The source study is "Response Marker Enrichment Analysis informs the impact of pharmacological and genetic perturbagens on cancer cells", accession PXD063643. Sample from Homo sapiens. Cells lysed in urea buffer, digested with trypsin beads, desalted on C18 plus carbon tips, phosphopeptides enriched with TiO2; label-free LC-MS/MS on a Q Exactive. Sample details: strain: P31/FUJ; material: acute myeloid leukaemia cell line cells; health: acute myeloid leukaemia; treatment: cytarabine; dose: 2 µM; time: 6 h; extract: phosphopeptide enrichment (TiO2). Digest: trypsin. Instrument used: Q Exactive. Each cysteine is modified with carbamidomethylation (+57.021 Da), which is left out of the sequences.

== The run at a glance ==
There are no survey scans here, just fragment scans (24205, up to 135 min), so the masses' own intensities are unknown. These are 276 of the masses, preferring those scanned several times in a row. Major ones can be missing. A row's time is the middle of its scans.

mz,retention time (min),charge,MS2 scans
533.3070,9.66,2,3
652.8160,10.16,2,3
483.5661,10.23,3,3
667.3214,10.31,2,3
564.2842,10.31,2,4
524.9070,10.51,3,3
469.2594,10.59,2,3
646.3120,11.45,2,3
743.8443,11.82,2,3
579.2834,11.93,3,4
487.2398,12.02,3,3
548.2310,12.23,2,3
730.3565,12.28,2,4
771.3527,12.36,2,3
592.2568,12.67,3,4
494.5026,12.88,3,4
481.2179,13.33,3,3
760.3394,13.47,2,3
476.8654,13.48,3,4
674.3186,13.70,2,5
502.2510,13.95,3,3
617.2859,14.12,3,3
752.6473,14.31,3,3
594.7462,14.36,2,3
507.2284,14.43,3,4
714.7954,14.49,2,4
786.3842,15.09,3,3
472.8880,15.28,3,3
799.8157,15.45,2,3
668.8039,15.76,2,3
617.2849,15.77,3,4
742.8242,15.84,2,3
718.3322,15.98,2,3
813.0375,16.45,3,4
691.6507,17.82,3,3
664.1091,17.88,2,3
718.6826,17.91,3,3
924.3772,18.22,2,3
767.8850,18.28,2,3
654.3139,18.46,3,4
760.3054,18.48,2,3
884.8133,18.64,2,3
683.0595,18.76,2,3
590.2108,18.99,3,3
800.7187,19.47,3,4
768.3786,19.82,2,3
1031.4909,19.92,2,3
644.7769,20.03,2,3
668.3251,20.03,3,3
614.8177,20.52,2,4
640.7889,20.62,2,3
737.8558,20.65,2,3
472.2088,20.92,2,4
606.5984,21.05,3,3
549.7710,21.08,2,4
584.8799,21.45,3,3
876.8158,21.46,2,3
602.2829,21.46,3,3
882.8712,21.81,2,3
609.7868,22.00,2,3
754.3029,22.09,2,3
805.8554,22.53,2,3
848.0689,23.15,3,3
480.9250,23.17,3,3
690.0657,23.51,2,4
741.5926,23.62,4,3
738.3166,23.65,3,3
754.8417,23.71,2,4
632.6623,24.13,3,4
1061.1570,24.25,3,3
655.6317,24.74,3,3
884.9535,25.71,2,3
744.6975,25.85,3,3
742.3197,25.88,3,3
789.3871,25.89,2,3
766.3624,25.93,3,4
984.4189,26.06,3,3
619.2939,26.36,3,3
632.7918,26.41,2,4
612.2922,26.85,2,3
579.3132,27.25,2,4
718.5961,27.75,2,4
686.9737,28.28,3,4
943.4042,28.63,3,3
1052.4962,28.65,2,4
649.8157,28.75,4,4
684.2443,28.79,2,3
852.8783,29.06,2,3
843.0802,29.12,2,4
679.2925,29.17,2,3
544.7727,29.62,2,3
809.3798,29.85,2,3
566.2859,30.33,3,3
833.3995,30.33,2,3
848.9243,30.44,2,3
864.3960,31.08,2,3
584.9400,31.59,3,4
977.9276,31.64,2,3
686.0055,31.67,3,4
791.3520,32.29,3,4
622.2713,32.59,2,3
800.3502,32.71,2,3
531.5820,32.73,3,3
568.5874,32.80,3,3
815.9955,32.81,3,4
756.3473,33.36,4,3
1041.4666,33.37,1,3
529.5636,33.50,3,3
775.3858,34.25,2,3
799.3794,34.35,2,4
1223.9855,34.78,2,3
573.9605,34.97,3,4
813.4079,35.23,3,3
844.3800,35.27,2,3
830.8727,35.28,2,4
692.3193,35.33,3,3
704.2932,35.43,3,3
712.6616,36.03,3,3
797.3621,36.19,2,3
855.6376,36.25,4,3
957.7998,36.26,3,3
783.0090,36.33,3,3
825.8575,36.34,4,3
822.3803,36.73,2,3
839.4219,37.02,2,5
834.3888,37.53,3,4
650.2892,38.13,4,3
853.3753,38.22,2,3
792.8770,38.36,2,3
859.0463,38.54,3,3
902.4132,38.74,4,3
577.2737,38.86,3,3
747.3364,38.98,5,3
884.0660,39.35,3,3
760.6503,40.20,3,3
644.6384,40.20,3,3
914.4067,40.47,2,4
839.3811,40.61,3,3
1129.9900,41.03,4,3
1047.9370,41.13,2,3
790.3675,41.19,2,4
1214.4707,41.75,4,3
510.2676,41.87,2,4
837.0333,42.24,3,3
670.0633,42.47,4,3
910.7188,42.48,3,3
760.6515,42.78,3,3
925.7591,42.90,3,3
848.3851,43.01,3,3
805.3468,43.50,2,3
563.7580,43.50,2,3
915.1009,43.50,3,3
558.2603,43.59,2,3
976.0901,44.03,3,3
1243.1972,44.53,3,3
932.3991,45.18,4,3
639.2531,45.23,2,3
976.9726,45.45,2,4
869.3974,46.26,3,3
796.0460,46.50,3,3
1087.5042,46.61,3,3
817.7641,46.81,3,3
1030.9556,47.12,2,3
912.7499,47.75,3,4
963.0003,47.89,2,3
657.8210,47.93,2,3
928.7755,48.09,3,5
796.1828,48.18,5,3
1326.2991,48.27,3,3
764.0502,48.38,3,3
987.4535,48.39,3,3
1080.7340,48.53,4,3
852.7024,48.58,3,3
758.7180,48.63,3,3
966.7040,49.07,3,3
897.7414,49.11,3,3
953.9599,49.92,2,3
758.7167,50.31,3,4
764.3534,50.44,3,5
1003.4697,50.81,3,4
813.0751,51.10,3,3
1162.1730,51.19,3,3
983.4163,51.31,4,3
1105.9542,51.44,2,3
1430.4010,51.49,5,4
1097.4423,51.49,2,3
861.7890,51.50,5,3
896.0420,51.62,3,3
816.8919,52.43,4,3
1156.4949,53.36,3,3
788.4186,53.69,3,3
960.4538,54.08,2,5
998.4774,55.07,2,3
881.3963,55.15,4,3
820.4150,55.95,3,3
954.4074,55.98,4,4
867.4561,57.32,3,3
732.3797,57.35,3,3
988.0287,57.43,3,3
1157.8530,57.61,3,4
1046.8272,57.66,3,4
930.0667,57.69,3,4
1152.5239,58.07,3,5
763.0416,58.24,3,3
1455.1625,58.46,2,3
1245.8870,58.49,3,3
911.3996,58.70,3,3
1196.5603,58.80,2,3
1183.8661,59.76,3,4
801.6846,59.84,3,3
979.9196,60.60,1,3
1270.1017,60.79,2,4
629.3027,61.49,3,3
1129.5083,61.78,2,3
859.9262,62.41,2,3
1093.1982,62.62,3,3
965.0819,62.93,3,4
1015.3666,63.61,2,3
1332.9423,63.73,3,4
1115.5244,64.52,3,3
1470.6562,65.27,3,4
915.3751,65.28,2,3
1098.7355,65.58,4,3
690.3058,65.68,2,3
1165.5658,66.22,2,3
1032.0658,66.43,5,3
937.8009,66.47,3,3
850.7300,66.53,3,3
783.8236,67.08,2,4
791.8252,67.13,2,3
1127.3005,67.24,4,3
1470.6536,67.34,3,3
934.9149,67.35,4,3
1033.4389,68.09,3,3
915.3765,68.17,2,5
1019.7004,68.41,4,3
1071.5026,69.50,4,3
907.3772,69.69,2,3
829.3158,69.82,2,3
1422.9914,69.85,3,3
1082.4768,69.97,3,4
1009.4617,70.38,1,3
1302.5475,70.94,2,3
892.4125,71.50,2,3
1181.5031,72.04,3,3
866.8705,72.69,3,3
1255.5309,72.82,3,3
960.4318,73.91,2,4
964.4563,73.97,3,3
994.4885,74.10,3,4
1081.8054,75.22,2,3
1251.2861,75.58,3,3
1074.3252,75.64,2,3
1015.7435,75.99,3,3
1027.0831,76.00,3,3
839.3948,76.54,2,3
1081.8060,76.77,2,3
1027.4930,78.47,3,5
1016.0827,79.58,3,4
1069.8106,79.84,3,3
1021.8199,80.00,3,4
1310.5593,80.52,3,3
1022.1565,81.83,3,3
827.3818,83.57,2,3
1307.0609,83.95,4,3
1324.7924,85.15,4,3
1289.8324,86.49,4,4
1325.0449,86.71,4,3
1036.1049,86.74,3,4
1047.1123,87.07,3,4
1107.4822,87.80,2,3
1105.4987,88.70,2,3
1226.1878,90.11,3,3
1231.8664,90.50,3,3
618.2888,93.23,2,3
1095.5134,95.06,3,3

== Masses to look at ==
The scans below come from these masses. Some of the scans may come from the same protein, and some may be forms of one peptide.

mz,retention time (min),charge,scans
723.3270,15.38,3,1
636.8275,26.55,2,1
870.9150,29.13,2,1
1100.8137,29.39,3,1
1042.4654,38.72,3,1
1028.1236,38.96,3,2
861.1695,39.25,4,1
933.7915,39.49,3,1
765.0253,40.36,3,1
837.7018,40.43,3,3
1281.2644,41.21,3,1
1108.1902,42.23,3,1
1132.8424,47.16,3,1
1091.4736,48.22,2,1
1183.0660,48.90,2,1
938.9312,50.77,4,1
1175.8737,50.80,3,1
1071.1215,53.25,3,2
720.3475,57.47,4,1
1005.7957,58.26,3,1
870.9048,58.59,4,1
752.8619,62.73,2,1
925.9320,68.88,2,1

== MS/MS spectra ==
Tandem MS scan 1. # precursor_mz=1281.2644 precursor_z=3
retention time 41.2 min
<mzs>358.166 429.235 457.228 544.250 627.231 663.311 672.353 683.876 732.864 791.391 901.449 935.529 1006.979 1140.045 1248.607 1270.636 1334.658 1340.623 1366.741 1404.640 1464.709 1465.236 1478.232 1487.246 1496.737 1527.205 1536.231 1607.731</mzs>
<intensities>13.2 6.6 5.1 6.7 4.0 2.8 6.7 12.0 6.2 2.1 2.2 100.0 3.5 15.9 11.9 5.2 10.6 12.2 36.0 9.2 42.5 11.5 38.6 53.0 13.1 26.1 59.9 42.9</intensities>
Likeliest peptide: LEDVSKPPAYAYPATPSSHPTS[Phospho]PPPAS[Phospho]PPPTPGITR via the M+1 peak
Estimated confidence: 0.30
Not ruled out: LEDVSKPPAYAYPAT[Phospho]PSSHPTSPPPAS[Phospho]PPPTPGITR via the M+1 peak (prob. 0.15); LEDVSKPPAYAYPATPSS[Phospho]HPTSPPPAS[Phospho]PPPTPGITR via the M+1 peak (prob. 0.10); LEDVSKPPAYAYPATPS[Phospho]SHPTSPPPAS[Phospho]PPPTPGITR via the M+1 peak (prob. 0.05)
Marked peaks (top candidate):
a4: 429.24
b4: 457.23
int PPAYAY: 663.31
b6: 672.35
y14-H3PO4^2: 683.88
y14^2: 732.86
y9: 935.53
b22-H3PO4^2: 1140.05
b12: 1334.66
y14-H3PO4: 1366.74
b27-H3PO4^2: 1404.64
y14: 1464.71
y30-H3PO4^2: 1536.23

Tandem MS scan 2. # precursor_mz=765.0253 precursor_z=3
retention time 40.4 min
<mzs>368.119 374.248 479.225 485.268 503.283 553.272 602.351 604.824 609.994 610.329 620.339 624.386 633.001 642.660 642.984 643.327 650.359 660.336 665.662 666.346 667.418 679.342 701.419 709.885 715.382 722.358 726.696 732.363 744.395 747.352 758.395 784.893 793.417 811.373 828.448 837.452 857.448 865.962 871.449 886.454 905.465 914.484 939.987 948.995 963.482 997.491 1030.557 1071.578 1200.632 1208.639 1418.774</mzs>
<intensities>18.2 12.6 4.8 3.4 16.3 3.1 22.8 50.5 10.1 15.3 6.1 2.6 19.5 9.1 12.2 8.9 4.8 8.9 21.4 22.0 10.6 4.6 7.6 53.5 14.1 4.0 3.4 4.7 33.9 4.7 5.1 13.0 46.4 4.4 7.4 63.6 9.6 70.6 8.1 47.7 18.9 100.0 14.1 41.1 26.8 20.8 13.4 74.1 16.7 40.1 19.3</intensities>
Likeliest peptide: TVS[Phospho]PGSVS[Phospho]PIHGQGQVVENLK
Estimated confidence: 0.70
Not ruled out: T[Phospho]VSPGSVS[Phospho]PIHGQGQVVENLK (prob. 0.30)
Marked peaks (top candidate):
b3: 368.12
y4-H2O: 485.27
y4: 503.28
y5: 602.35
y11^2: 604.82
y6: 701.42
y13^2: 709.89
precursor-H3PO4^3: 732.36
y14-H3PO4^2: 744.40
y16-H3PO4^2: 837.45
y17-H3PO4^2: 865.96
y18-H3PO4^2: 914.48
y18^2: 963.48
y10: 1071.58
y11: 1208.64
y13: 1418.77

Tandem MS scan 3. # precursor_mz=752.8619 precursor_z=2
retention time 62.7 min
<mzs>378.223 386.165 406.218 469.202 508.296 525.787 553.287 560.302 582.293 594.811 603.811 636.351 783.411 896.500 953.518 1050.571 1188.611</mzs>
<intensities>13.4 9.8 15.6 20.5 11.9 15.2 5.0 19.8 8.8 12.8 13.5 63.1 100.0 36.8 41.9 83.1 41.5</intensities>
Likeliest peptide: LSSS[Phospho]PGLFGAFSVR
Estimated confidence: 0.95
Not ruled out: none
Marked peaks:
y4: 508.30
y10^2: 525.79
y11-H3PO4^2: 560.30
y12-H3PO4^2: 603.81
y6: 636.35
y7: 783.41
y8: 896.50
y9: 953.52
y10: 1050.57

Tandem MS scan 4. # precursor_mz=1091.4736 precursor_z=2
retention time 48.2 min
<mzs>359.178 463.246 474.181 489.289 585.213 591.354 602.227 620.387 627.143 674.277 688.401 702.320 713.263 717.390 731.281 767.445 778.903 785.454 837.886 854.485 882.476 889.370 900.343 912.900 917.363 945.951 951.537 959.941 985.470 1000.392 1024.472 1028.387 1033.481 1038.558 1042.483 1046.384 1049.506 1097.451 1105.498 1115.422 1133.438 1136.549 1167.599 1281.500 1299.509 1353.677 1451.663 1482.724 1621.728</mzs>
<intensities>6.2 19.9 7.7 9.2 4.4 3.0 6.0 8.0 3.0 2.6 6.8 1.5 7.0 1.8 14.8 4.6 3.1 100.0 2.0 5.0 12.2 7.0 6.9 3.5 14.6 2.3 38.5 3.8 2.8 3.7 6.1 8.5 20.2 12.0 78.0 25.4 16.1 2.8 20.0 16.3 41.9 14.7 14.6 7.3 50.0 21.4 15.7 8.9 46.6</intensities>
Likeliest peptide: DKDDQEWESPS[Phospho]PPKPTVF
Estimated confidence: 0.99
Not ruled out: none
Marked peaks:
b4: 474.18
b5-NH3: 585.21
y5: 591.35
y6: 688.40
b6-H2O: 713.26
b6: 731.28
y7-H2O: 767.45
y7: 785.45
y8-H3PO4: 854.49
a7: 889.37
b7-NH3: 900.34
b7: 917.36
y9-H3PO4: 951.54
b17-H3PO4^2: 959.94
b8-H2O: 1028.39
y10-H3PO4: 1038.56
precursor-H3PO4^2: 1042.48
y9: 1049.51
b9-H2O: 1115.42
b9: 1133.44
y10: 1136.55
y11-H3PO4: 1167.60
b11-H3PO4: 1299.51
y12-H3PO4: 1353.68
y12: 1451.66
y13-H3PO4: 1482.72
b14-H3PO4: 1621.73

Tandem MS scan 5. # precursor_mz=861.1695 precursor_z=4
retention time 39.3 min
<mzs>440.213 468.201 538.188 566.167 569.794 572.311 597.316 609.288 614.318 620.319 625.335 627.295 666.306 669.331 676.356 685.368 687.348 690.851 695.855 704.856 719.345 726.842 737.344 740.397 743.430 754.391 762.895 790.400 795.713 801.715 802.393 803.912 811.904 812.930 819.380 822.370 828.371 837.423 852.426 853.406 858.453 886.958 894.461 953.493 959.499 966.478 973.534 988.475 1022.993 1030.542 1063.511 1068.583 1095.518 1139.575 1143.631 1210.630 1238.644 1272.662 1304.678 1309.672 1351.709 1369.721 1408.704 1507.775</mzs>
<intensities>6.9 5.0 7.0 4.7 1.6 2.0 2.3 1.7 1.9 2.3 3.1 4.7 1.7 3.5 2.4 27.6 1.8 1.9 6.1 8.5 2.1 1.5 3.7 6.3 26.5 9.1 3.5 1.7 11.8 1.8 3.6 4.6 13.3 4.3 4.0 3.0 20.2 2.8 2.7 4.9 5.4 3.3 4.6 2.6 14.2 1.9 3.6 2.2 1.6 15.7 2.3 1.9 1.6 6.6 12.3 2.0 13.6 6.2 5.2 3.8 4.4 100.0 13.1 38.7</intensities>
Likeliest peptide: SDS[Phospho]PVPTAPTSGGPKPSTASAVPELATDPELEKK
Estimated confidence: 0.35
Not ruled out: SDSPVPTAPTSGGPKPS[Phospho]TASAVPELATDPELEKK (prob. 0.10); SDSPVPTAPTS[Phospho]GGPKPSTASAVPELATDPELEKK (prob. 0.10); S[Phospho]DSPVPTAPTSGGPKPSTASAVPELATDPELEKK (prob. 0.10)
Marked peaks (top candidate):
b5-H3PO4: 468.20
y10^2: 572.31
int PELATD: 627.30
b7-H3PO4: 666.31
y12-H2O^2: 676.36
y12^2: 685.37
b8-H3PO4: 737.34
y6: 743.43
b17^2: 822.37
y25^3: 837.42
y7: 858.45
y8: 959.50
y9: 1030.54
y10: 1143.63
y11: 1272.66
y12-H2O: 1351.71
y12: 1369.72

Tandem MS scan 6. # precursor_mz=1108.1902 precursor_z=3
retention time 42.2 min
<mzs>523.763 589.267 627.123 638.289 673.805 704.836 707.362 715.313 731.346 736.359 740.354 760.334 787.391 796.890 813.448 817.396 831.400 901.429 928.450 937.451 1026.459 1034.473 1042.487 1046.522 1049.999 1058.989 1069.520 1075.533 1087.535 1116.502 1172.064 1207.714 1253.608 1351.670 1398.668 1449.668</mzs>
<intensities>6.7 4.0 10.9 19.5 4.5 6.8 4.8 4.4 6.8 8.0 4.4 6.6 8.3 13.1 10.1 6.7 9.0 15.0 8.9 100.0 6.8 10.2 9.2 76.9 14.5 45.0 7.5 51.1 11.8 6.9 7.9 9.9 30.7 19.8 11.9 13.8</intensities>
Likeliest peptide: KKGDGVLDS[Phospho]PDSGLPPSPSPSHWGLAAGGGGGER
Estimated confidence: 0.85
Not ruled out: KKGDGVLDSPDS[Phospho]GLPPSPSPSHWGLAAGGGGGER (prob. 0.05)
Marked peaks (top candidate):
y7: 589.27
y15^2: 704.84
y9: 731.35
y17^2: 796.89
b8: 813.45
y18-H2O^2: 831.40
y20-H2O^2: 928.45
y20^2: 937.45
b21^2: 1050.00
y12-H2O: 1069.52
precursor-H3PO4^3: 1075.53
y12: 1087.54
y25^2: 1172.06
b14-H3PO4: 1351.67
y30-H3PO4^2: 1398.67
b14: 1449.67

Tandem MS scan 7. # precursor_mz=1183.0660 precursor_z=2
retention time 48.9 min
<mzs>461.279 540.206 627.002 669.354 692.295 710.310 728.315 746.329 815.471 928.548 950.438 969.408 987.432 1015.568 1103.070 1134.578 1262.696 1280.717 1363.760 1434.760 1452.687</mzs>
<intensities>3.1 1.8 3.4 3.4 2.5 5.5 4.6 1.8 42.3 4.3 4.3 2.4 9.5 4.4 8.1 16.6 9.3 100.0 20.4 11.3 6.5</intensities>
Likeliest peptide: GDGGSTTGLSAT[Phospho]PPASLPGSLTNVK
Estimated confidence: 0.80
Not ruled out: GDGGSTTGLS[Phospho]ATPPASLPGSLTNVK (prob. 0.05)
Marked peaks (top candidate):
y4: 461.28
b9-H2O: 728.32
b9: 746.33
y8: 815.47
y9: 928.55
b12-H3PO4: 987.43
y10: 1015.57
y13-H2O: 1262.70
y13: 1280.72
y14-H3PO4: 1363.76
b17-H3PO4: 1452.69

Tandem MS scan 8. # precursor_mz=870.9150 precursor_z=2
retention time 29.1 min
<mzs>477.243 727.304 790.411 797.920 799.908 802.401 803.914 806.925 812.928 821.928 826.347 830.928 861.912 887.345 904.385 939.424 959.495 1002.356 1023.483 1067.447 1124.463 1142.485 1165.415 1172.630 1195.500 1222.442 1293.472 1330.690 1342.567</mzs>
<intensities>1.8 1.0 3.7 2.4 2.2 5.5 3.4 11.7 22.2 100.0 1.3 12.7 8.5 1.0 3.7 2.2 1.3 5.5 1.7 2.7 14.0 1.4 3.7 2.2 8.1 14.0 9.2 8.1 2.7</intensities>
Likeliest peptide: RSS[Phospho]GTSGLLPVEQSSR
Estimated confidence: 0.50
Not ruled out: RS[Phospho]SGTSGLLPVEQSSR (prob. 0.35)
Marked peaks (top candidate):
y4: 477.24
y7: 802.40
precursor-H3PO4^2: 821.93
b8: 826.35
precursor-H2O^2: 861.91
b9: 939.42
y11: 1172.63
y13: 1330.69

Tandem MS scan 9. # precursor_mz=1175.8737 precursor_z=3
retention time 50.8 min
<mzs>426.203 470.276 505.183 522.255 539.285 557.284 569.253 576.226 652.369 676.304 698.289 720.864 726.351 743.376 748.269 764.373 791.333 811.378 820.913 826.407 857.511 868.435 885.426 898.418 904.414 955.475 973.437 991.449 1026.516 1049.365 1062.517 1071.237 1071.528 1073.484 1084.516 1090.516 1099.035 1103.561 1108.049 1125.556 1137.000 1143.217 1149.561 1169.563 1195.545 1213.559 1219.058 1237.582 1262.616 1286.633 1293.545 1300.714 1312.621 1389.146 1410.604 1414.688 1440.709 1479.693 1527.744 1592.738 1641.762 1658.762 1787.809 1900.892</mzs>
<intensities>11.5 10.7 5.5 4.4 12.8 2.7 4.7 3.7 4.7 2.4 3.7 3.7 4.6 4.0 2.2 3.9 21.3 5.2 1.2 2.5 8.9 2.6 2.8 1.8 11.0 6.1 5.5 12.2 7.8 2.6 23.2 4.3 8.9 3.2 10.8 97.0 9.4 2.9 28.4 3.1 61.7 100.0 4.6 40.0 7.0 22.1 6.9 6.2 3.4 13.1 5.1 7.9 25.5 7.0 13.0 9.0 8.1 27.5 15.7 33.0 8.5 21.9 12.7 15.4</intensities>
Likeliest peptide: REDFQDISVPVQEDELSKVEESSEIS[Phospho]PEPK
Estimated confidence: 0.95
Not ruled out: none
Marked peaks:
y5-H3PO4: 539.29
int PVQED: 569.25
y6-H3PO4: 652.37
b5: 676.30
y13-H3PO4^2: 720.86
y14-H3PO4^2: 764.37
b6: 791.33
y8-H3PO4: 868.44
b7: 904.41
y9-H3PO4: 955.48
b8-H2O: 973.44
b8: 991.45
a9: 1062.52
b9-NH3: 1073.48
y10-H3PO4: 1084.52
b9: 1090.52
b19-H2O^2: 1099.04
b19^2: 1108.05
precursor-H3PO4^3: 1143.22
b10-H2O: 1169.56
y11-H3PO4: 1213.56
y23-H3PO4^2: 1262.62
b11: 1286.63
y12-H3PO4: 1312.62
y12: 1410.60
b12: 1414.69
y13-H3PO4: 1440.71
b26-H3PO4^2: 1479.69
y14-H3PO4: 1527.74
b28-H3PO4^2: 1592.74
b14: 1658.76
b15: 1787.81
b16: 1900.89

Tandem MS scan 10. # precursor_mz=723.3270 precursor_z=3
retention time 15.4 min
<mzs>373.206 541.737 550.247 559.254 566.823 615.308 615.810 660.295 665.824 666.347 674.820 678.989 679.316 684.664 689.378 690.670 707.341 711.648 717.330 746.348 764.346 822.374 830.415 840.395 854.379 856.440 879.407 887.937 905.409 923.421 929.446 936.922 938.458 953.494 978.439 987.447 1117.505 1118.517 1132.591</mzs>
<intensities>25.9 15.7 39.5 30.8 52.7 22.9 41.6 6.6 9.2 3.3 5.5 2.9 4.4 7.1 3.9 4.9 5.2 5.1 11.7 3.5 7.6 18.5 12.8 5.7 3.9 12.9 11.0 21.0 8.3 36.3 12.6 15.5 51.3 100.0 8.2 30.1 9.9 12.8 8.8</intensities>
Likeliest peptide: GHTDTEGRPPS[Phospho]PPPTSTPEK
Estimated confidence: 0.90
Not ruled out: none
Marked peaks:
y3: 373.21
b11-H3PO4^2: 559.25
precursor-H3PO4^3: 690.67
precursor-H2O^3: 717.33
y16-H3PO4^2: 830.42
b8: 854.38
y8: 856.44
y16^2: 879.41
y17-H3PO4^2: 887.94
y17^2: 936.92
y18-H3PO4^2: 938.46
y9: 953.49
y18-H2O^2: 978.44
y18^2: 987.45
b11-H3PO4: 1117.51
b11-H3PO4 13C: 1118.52

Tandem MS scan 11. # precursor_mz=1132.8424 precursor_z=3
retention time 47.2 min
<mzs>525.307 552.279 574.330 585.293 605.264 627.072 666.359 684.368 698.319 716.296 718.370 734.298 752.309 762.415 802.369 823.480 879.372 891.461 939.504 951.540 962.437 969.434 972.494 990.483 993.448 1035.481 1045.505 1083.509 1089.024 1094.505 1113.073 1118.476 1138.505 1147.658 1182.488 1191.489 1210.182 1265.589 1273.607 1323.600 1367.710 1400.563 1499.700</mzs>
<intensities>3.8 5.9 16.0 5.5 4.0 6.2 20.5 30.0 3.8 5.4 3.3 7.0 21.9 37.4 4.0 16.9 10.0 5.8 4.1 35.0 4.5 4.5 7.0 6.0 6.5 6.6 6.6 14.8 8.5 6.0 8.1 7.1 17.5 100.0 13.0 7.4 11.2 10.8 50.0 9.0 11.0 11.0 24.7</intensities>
Likeliest peptide: SPYSSTEPLCS[Phospho]PSESDSDLEPVGAGIQHLQK via the M+1 peak
Estimated confidence: 0.30
Not ruled out: SPYSSTEPLCSPSESDS[Phospho]DLEPVGAGIQHLQK via the M+1 peak (prob. 0.10); SPYSSTEPLCSPSES[Phospho]DSDLEPVGAGIQHLQK via the M+1 peak (prob. 0.10); SPYSSTEPLCSPS[Phospho]ESDSDLEPVGAGIQHLQK via the M+1 peak (prob. 0.05)
Marked peaks (top candidate):
y4: 525.31
y11^2: 574.33
b6-H2O: 605.26
b7-H2O: 734.30
b7: 752.31
y7: 823.48
y9: 951.54
b9: 962.44
y20-NH3^2: 1045.51
y11: 1147.66
b11-H3PO4: 1191.49
y24-H3PO4^2: 1273.61

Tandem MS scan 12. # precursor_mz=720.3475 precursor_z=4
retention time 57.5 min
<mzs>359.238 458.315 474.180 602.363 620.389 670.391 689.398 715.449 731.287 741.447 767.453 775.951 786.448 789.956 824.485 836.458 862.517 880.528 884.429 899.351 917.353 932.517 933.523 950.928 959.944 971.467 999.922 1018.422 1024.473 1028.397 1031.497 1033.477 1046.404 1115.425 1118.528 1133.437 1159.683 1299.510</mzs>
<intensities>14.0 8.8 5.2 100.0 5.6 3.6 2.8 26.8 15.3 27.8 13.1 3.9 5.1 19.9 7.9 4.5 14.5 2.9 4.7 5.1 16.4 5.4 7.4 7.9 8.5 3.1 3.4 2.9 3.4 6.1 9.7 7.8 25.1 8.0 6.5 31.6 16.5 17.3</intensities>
Compared with scan 4, the neutral mass is about 696.43 Da heavier. The peaks in common include that scan's b4, b6, b7 and b9.
Likeliest peptide: DKDDQEWESPS[Phospho]PPKPTVFISGVIAR
Estimated confidence: 0.98
Not ruled out: none
Marked peaks:
y3: 359.24
y4: 458.32
b4: 474.18
y6: 602.36
int PKPTVF: 670.39
y7: 715.45
b6: 731.29
y14^2: 741.45
y15-H3PO4^2: 775.95
y16-H3PO4^2: 824.49
y8: 862.52
b7-H2O: 899.35
b7: 917.35
y18-H3PO4^2: 932.52
b17-H3PO4^2: 959.94
b17-H2O^2: 999.92
b8-H2O: 1028.40
b18-H3PO4^2: 1033.48
b8: 1046.40
b9-H2O: 1115.43
b9: 1133.44
y11: 1159.68
b11-H3PO4: 1299.51

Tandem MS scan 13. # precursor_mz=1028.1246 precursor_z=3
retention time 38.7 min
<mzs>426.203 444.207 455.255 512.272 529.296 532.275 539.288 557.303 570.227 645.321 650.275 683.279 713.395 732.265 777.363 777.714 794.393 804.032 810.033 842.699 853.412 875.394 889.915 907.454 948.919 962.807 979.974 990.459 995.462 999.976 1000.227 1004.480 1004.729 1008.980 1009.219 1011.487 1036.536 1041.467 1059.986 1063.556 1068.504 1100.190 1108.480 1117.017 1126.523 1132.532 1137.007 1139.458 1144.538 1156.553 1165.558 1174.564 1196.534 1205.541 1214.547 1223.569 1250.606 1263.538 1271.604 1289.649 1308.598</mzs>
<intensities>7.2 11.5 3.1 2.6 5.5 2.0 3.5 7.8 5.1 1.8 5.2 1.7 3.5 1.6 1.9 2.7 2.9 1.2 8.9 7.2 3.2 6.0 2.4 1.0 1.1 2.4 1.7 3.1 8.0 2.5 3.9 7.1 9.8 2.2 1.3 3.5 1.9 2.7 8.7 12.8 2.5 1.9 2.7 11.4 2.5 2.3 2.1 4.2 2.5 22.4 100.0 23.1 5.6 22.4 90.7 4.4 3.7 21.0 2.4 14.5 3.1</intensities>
Likeliest peptide: TGDLGIPPNPEDRS[Phospho]PS[Phospho]PEPIYNSEGKR
Estimated confidence: 0.90
Not ruled out: none
Marked peaks:
b5-H2O: 426.20
b5: 444.21
a6: 529.30
y9^2: 532.28
b6-H2O: 539.29
b6: 557.30
y11^2: 645.32
int PPNPED: 650.28
y13^2: 777.36
y7: 853.41
y15-H3PO4^2: 889.92
precursor-H3PO4^3: 995.46
y9: 1063.56
y10-H2O: 1174.56
y21-H3PO4^2: 1214.55
y21^2: 1263.54
y11: 1289.65

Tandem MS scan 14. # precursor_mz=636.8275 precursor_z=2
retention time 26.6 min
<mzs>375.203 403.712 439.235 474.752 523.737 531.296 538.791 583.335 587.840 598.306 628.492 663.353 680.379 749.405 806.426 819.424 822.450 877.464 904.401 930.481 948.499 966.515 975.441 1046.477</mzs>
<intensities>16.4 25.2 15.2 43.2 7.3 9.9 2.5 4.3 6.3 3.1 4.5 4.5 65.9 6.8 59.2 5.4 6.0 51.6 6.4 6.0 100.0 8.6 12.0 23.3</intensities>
Likeliest peptide: LLAAGS[Phospho]PLAHSR
Estimated confidence: 0.99
Not ruled out: none
Marked peaks:
y7-H3PO4^2: 375.20
y8-H3PO4^2: 403.71
y9-H3PO4^2: 439.24
y10-H3PO4^2: 474.75
y10^2: 523.74
y11-H3PO4^2: 531.30
y5: 583.34
precursor-H3PO4^2: 587.84
y6-NH3: 663.35
y6: 680.38
y7-H3PO4: 749.41
y8-H3PO4: 806.43
y9-H3PO4: 877.46
y8: 904.40
y10-H3PO4: 948.50
y9: 975.44
y10: 1046.48

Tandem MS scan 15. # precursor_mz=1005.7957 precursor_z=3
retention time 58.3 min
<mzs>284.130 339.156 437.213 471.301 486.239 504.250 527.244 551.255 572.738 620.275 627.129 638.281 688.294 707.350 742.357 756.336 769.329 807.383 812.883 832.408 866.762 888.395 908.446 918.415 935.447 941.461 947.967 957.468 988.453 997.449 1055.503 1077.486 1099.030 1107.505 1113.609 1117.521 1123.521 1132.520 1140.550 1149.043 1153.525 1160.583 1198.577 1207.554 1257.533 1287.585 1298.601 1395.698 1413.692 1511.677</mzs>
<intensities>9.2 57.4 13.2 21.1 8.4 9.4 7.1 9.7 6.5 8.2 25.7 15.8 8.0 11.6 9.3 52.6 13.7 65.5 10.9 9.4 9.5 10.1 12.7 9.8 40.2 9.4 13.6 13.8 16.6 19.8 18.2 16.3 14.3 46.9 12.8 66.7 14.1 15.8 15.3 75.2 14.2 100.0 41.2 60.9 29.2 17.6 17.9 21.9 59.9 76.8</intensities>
Likeliest peptide: ELNFVTDSVEQELPSS[Phospho]PKQPICFDR
Estimated confidence: 0.80
Not ruled out: ELNFVTDSVEQELPS[Phospho]SPKQPICFDR (prob. 0.10)
Marked peaks (top candidate):
y3: 437.21
b4-H2O: 486.24
b4: 504.25
y12-H3PO4^2: 707.35
y12^2: 756.34
y6: 807.38
y13^2: 812.88
b8-H2O: 888.40
y7-NH3: 918.42
y7: 935.45
b9-NH3: 988.45
y16-NH3^2: 997.45
y17^2: 1055.50
b10-NH3: 1117.52
b20^2: 1153.53
y9: 1160.58
y12-H3PO4: 1413.69
y12: 1511.68

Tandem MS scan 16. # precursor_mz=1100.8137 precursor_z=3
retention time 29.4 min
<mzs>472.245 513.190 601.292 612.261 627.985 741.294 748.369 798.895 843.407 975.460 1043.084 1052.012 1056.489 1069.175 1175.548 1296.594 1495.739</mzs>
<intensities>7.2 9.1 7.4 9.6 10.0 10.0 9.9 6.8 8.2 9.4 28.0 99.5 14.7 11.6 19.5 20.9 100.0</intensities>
Likeliest peptide: AEGAS[Phospho]DVENNEGVTNHTPVNENVELEHSTK
Estimated confidence: 0.75
Not ruled out: AEGASDVENNEGVT[Phospho]NHTPVNENVELEHSTK (prob. 0.10)
Marked peaks (top candidate):
y4: 472.25
b6-H3PO4: 513.19
y5: 601.29
b7-H3PO4: 612.26
b8-H3PO4: 741.29
y13^2: 748.37
y14^2: 798.90
y7: 843.41
y13: 1495.74

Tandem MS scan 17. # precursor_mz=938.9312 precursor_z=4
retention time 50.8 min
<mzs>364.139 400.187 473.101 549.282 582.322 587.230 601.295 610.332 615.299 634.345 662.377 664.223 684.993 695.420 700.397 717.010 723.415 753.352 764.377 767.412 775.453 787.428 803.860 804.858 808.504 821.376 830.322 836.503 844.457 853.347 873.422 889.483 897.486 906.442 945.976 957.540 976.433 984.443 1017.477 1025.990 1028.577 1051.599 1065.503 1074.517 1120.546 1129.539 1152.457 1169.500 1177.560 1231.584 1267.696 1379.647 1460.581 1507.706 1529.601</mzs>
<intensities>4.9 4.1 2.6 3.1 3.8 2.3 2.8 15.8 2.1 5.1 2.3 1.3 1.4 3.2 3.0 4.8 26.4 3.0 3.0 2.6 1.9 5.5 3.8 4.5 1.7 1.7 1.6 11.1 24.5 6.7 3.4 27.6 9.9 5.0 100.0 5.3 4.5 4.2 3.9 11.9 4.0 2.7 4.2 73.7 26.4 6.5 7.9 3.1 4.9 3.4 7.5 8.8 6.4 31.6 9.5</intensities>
Likeliest peptide: RNEPIIIS[Phospho]DDDEQPCPGSDTSSAHYIILSDSLK
Estimated confidence: 0.90
Not ruled out: none
Marked peaks:
b3: 400.19
y5: 549.28
b5: 610.33
y6: 662.38
a6: 695.42
b6: 723.42
y7: 775.45
a7: 808.50
b7: 836.50
y18^2: 945.98
y19-NH3^2: 1017.48
y19^2: 1025.99
y9: 1051.60
y20-H2O^2: 1065.50
y20^2: 1074.52
y21-H2O^2: 1129.54
b12-H3PO4: 1379.65
b12-NH3: 1460.58
b13-H3PO4: 1507.71

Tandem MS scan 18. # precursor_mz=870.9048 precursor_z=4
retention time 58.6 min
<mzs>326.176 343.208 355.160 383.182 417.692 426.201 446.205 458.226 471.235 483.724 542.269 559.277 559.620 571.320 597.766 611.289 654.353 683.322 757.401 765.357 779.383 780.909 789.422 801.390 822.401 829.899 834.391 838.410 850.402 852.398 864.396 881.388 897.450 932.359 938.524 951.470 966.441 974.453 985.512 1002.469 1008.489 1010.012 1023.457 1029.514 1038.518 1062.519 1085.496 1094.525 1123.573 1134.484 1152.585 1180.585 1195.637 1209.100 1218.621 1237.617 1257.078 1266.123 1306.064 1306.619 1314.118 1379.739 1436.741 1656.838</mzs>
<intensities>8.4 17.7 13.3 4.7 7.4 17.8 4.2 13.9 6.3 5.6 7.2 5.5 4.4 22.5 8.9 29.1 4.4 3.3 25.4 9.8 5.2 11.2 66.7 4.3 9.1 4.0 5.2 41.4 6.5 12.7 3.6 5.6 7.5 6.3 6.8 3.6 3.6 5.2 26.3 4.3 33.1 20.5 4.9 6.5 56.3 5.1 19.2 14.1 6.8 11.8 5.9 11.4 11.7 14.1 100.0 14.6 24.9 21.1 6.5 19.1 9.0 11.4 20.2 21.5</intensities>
Likeliest peptide: RNEAAS[Phospho]PGSGGGGGGLGPGAHGYGPSPIDLWLDAPR
Estimated confidence: 0.99
Not ruled out: none
Marked peaks:
y3-NH3: 326.18
y3: 343.21
b8-H3PO4^2: 383.18
b4: 471.24
b11-H3PO4^2: 483.72
b5: 542.27
y5: 571.32
b15-H3PO4^2: 597.77
b6-H3PO4: 611.29
y6: 757.40
b8-H3PO4: 765.36
b9-H3PO4: 852.40
y16^2: 897.45
b9-H2O: 932.36
b11-H3PO4: 966.44
y8: 985.51
b24-H3PO4^2: 1002.47
y19^2: 1010.01
b12-H3PO4: 1023.46
y20-H2O^2: 1029.51
y20^2: 1038.52
y22^2: 1123.57
b26-H2O^2: 1134.48
y24^2: 1180.59
y10: 1195.64
y25^2: 1209.10
y26^2: 1237.62
b29-H3PO4^2: 1257.08
y27^2: 1266.12
b29^2: 1306.06
y12: 1379.74
y13: 1436.74
y15: 1656.84

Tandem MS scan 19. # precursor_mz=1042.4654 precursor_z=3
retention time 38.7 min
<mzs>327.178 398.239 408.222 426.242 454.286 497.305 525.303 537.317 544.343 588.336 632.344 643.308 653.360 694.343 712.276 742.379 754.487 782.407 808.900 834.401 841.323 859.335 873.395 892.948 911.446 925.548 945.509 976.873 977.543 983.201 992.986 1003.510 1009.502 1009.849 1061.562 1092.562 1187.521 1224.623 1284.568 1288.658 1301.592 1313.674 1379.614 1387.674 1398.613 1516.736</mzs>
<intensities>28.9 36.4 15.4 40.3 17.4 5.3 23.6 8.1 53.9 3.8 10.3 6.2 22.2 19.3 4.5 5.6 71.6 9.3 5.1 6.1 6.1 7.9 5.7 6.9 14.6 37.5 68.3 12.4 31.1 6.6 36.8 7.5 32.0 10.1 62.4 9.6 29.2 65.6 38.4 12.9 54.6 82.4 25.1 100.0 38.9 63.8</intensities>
Likeliest peptide: PTAGVVQEEEEDNLEYDS[Phospho]DGNPIAPTKK
Estimated confidence: 0.99
Not ruled out: none
Marked peaks:
a5: 398.24
b5-H2O: 408.22
b5: 426.24
b6: 525.30
y5: 544.34
b7: 653.36
y13-H3PO4^2: 694.34
y7: 754.49
b8: 782.41
b9: 911.45
y9: 925.55
y12-H3PO4: 1224.62
b12: 1284.57
y23-H3PO4^2: 1301.59
y25-H3PO4^2: 1379.61
y13-H3PO4: 1387.67
b13: 1398.61
y14-H3PO4: 1516.74

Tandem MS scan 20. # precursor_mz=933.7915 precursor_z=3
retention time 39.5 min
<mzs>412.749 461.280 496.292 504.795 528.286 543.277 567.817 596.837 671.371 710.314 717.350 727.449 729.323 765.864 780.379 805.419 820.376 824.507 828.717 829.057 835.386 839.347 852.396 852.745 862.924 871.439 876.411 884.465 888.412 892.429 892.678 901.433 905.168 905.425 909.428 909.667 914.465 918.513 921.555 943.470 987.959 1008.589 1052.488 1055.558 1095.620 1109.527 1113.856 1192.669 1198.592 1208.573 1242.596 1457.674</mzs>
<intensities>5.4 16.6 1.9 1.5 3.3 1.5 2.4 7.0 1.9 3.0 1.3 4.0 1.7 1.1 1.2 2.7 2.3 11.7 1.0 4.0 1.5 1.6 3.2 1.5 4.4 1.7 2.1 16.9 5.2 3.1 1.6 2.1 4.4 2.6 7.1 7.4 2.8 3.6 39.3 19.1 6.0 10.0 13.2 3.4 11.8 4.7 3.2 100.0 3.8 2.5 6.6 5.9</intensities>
Likeliest peptide: NQS[Phospho]PTEAEKPASSSLPSSPPPQLLTR
Estimated confidence: 0.55
Not ruled out: NQSPTEAEKPASSS[Phospho]LPSSPPPQLLTR (prob. 0.10); NQSPT[Phospho]EAEKPASSSLPSSPPPQLLTR (prob. 0.10); NQSPTEAEKPASS[Phospho]SLPSSPPPQLLTR (prob. 0.10)
Marked peaks (top candidate):
y7^2: 412.75
y8^2: 461.28
y9^2: 504.80
int PASSSL: 543.28
y11^2: 596.84
b7-H3PO4: 710.31
y6: 727.45
y7: 824.51
b8-H3PO4: 839.35
y8: 921.56
y9: 1008.59
y10: 1095.62
y11: 1192.67

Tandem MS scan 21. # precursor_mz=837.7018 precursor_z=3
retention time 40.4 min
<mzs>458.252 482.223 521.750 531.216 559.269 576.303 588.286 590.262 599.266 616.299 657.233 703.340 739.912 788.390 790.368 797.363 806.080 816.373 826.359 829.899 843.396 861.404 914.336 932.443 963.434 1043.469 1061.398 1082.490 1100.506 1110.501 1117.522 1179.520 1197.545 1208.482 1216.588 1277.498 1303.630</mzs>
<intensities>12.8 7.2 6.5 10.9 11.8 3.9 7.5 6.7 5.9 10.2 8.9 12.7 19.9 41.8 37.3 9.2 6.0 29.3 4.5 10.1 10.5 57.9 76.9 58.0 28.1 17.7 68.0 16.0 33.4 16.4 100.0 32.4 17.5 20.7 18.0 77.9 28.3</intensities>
Likeliest peptide: RFS[Phospho]ADEQFFSVGQAASSSAHSSK
Estimated confidence: 0.99
Not ruled out: none
Marked peaks:
b8-H3PO4^2: 482.22
y11-H2O^2: 521.75
b8^2: 531.22
y12^2: 559.27
b10-H3PO4^2: 599.27
y6: 616.30
b5: 657.23
y7: 703.34
y8: 790.37
b7-H3PO4: 816.37
y9-H2O: 843.40
y9: 861.40
b7: 914.34
y10: 932.44
b8-H3PO4: 963.43
y11-NH3: 1043.47
b8: 1061.40
y12-NH3: 1100.51
b9-H3PO4: 1110.50
y12: 1117.52
b10-H3PO4: 1197.55
b9: 1208.48
y13: 1216.59
b10-H2O: 1277.50
y14: 1303.63

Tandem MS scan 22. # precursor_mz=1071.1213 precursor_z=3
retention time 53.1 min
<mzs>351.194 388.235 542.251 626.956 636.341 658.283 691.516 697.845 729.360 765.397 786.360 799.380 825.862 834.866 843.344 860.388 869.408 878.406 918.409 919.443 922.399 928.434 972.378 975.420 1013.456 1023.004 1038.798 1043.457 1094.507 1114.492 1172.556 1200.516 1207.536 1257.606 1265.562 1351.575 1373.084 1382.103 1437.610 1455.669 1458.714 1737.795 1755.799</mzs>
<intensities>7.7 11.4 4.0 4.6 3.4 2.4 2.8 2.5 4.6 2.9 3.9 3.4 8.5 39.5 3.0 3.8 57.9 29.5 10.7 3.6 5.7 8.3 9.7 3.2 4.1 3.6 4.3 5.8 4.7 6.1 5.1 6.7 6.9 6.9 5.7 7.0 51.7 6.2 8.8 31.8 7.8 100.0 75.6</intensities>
Likeliest peptide: none found

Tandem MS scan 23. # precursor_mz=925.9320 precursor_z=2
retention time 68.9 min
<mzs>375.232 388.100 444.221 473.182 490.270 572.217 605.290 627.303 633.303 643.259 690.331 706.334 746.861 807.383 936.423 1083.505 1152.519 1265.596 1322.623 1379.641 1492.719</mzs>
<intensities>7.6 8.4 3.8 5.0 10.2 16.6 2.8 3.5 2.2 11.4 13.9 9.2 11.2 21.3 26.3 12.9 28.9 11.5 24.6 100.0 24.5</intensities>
Likeliest peptide: LFIGGLS[Phospho]FETTDDSLR
Estimated confidence: 0.99
Not ruled out: none
Marked peaks:
y3: 375.23
y4: 490.27
y5: 605.29
y11-H3PO4^2: 633.30
y13-H3PO4^2: 690.33
y6: 706.33
y14-H3PO4^2: 746.86
y7: 807.38
y8: 936.42
y9: 1083.51
y10-H3PO4: 1152.52
y11-H3PO4: 1265.60
y12-H3PO4: 1322.62
y13-H3PO4: 1379.64
y14-H3PO4: 1492.72

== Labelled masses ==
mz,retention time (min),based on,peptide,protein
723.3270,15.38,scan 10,GHTDTEGRPPS[Phospho]PPPTSTPEK,HSF1
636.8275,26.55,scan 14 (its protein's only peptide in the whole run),LLAAGS[Phospho]PLAHSR,ZDHHC14 (rests on one peptide)
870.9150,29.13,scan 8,RSS[Phospho]GTSGLLPVEQSSR (site uncertain),PDE3B
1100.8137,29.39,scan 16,AEGAS[Phospho]DVENNEGVTNHTPVNENVELEHSTK (site uncertain),MDM1
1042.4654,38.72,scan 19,PTAGVVQEEEEDNLEYDS[Phospho]DGNPIAPTKK,DDX42
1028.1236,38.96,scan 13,TGDLGIPPNPEDRS[Phospho]PS[Phospho]PEPIYNSEGKR,SF1
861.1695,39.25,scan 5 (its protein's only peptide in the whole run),SDS[Phospho]PVPTAPTSGGPKPSTASAVPELATDPELEKK (only a guess),"METTL3, if the peptide is right (rests on one peptide)"
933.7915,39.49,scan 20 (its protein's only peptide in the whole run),NQS[Phospho]PTEAEKPASSSLPSSPPPQLLTR (site uncertain),NUP88 (rests on one peptide)
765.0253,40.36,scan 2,TVS[Phospho]PGSVS[Phospho]PIHGQGQVVENLK (site uncertain),ITSN2
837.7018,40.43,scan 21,RFS[Phospho]ADEQFFSVGQAASSSAHSSK,PHKA2
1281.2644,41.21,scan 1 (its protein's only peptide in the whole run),LEDVSKPPAYAYPATPSSHPTS[Phospho]PPPAS[Phospho]PPPTPGITR via the M+1 peak (only a guess),"TNRC18, if the peptide is right (rests on one peptide)"
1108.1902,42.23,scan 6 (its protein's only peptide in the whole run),KKGDGVLDS[Phospho]PDSGLPPSPSPSHWGLAAGGGGGER (site uncertain),RFLNB (rests on one peptide)
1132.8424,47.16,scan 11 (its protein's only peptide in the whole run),SPYSSTEPLCS[Phospho]PSESDSDLEPVGAGIQHLQK via the M+1 peak (only a guess),"PIMREG, if the peptide is right (rests on one peptide)"
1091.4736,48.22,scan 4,DKDDQEWESPS[Phospho]PPKPTVF,DAP
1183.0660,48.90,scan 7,GDGGSTTGLSAT[Phospho]PPASLPGSLTNVK (site uncertain),BRAF
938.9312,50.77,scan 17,RNEPIIIS[Phospho]DDDEQPCPGSDTSSAHYIILSDSLK,SHPRH
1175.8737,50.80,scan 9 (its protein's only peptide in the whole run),REDFQDISVPVQEDELSKVEESSEIS[Phospho]PEPK,USP1 (rests on one peptide)
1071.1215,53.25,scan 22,unlabelled,-
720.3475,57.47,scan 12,DKDDQEWESPS[Phospho]PPKPTVFISGVIAR,DAP
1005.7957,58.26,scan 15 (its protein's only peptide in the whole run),ELNFVTDSVEQELPSS[Phospho]PKQPICFDR (site uncertain),CEP76 (rests on one peptide)
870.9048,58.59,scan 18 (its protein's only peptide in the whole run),RNEAAS[Phospho]PGSGGGGGGLGPGAHGYGPSPIDLWLDAPR,HOXA10 (rests on one peptide)
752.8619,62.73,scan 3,LSSS[Phospho]PGLFGAFSVR,RPRD2
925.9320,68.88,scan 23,LFIGGLS[Phospho]FETTDDSLR,HNRNPA3

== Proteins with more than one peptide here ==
- Scans 4 and 12: 2 peptides of Death-associated protein 1 (DAP, P51397). These scans cover residues 41-65 of its 102 residues.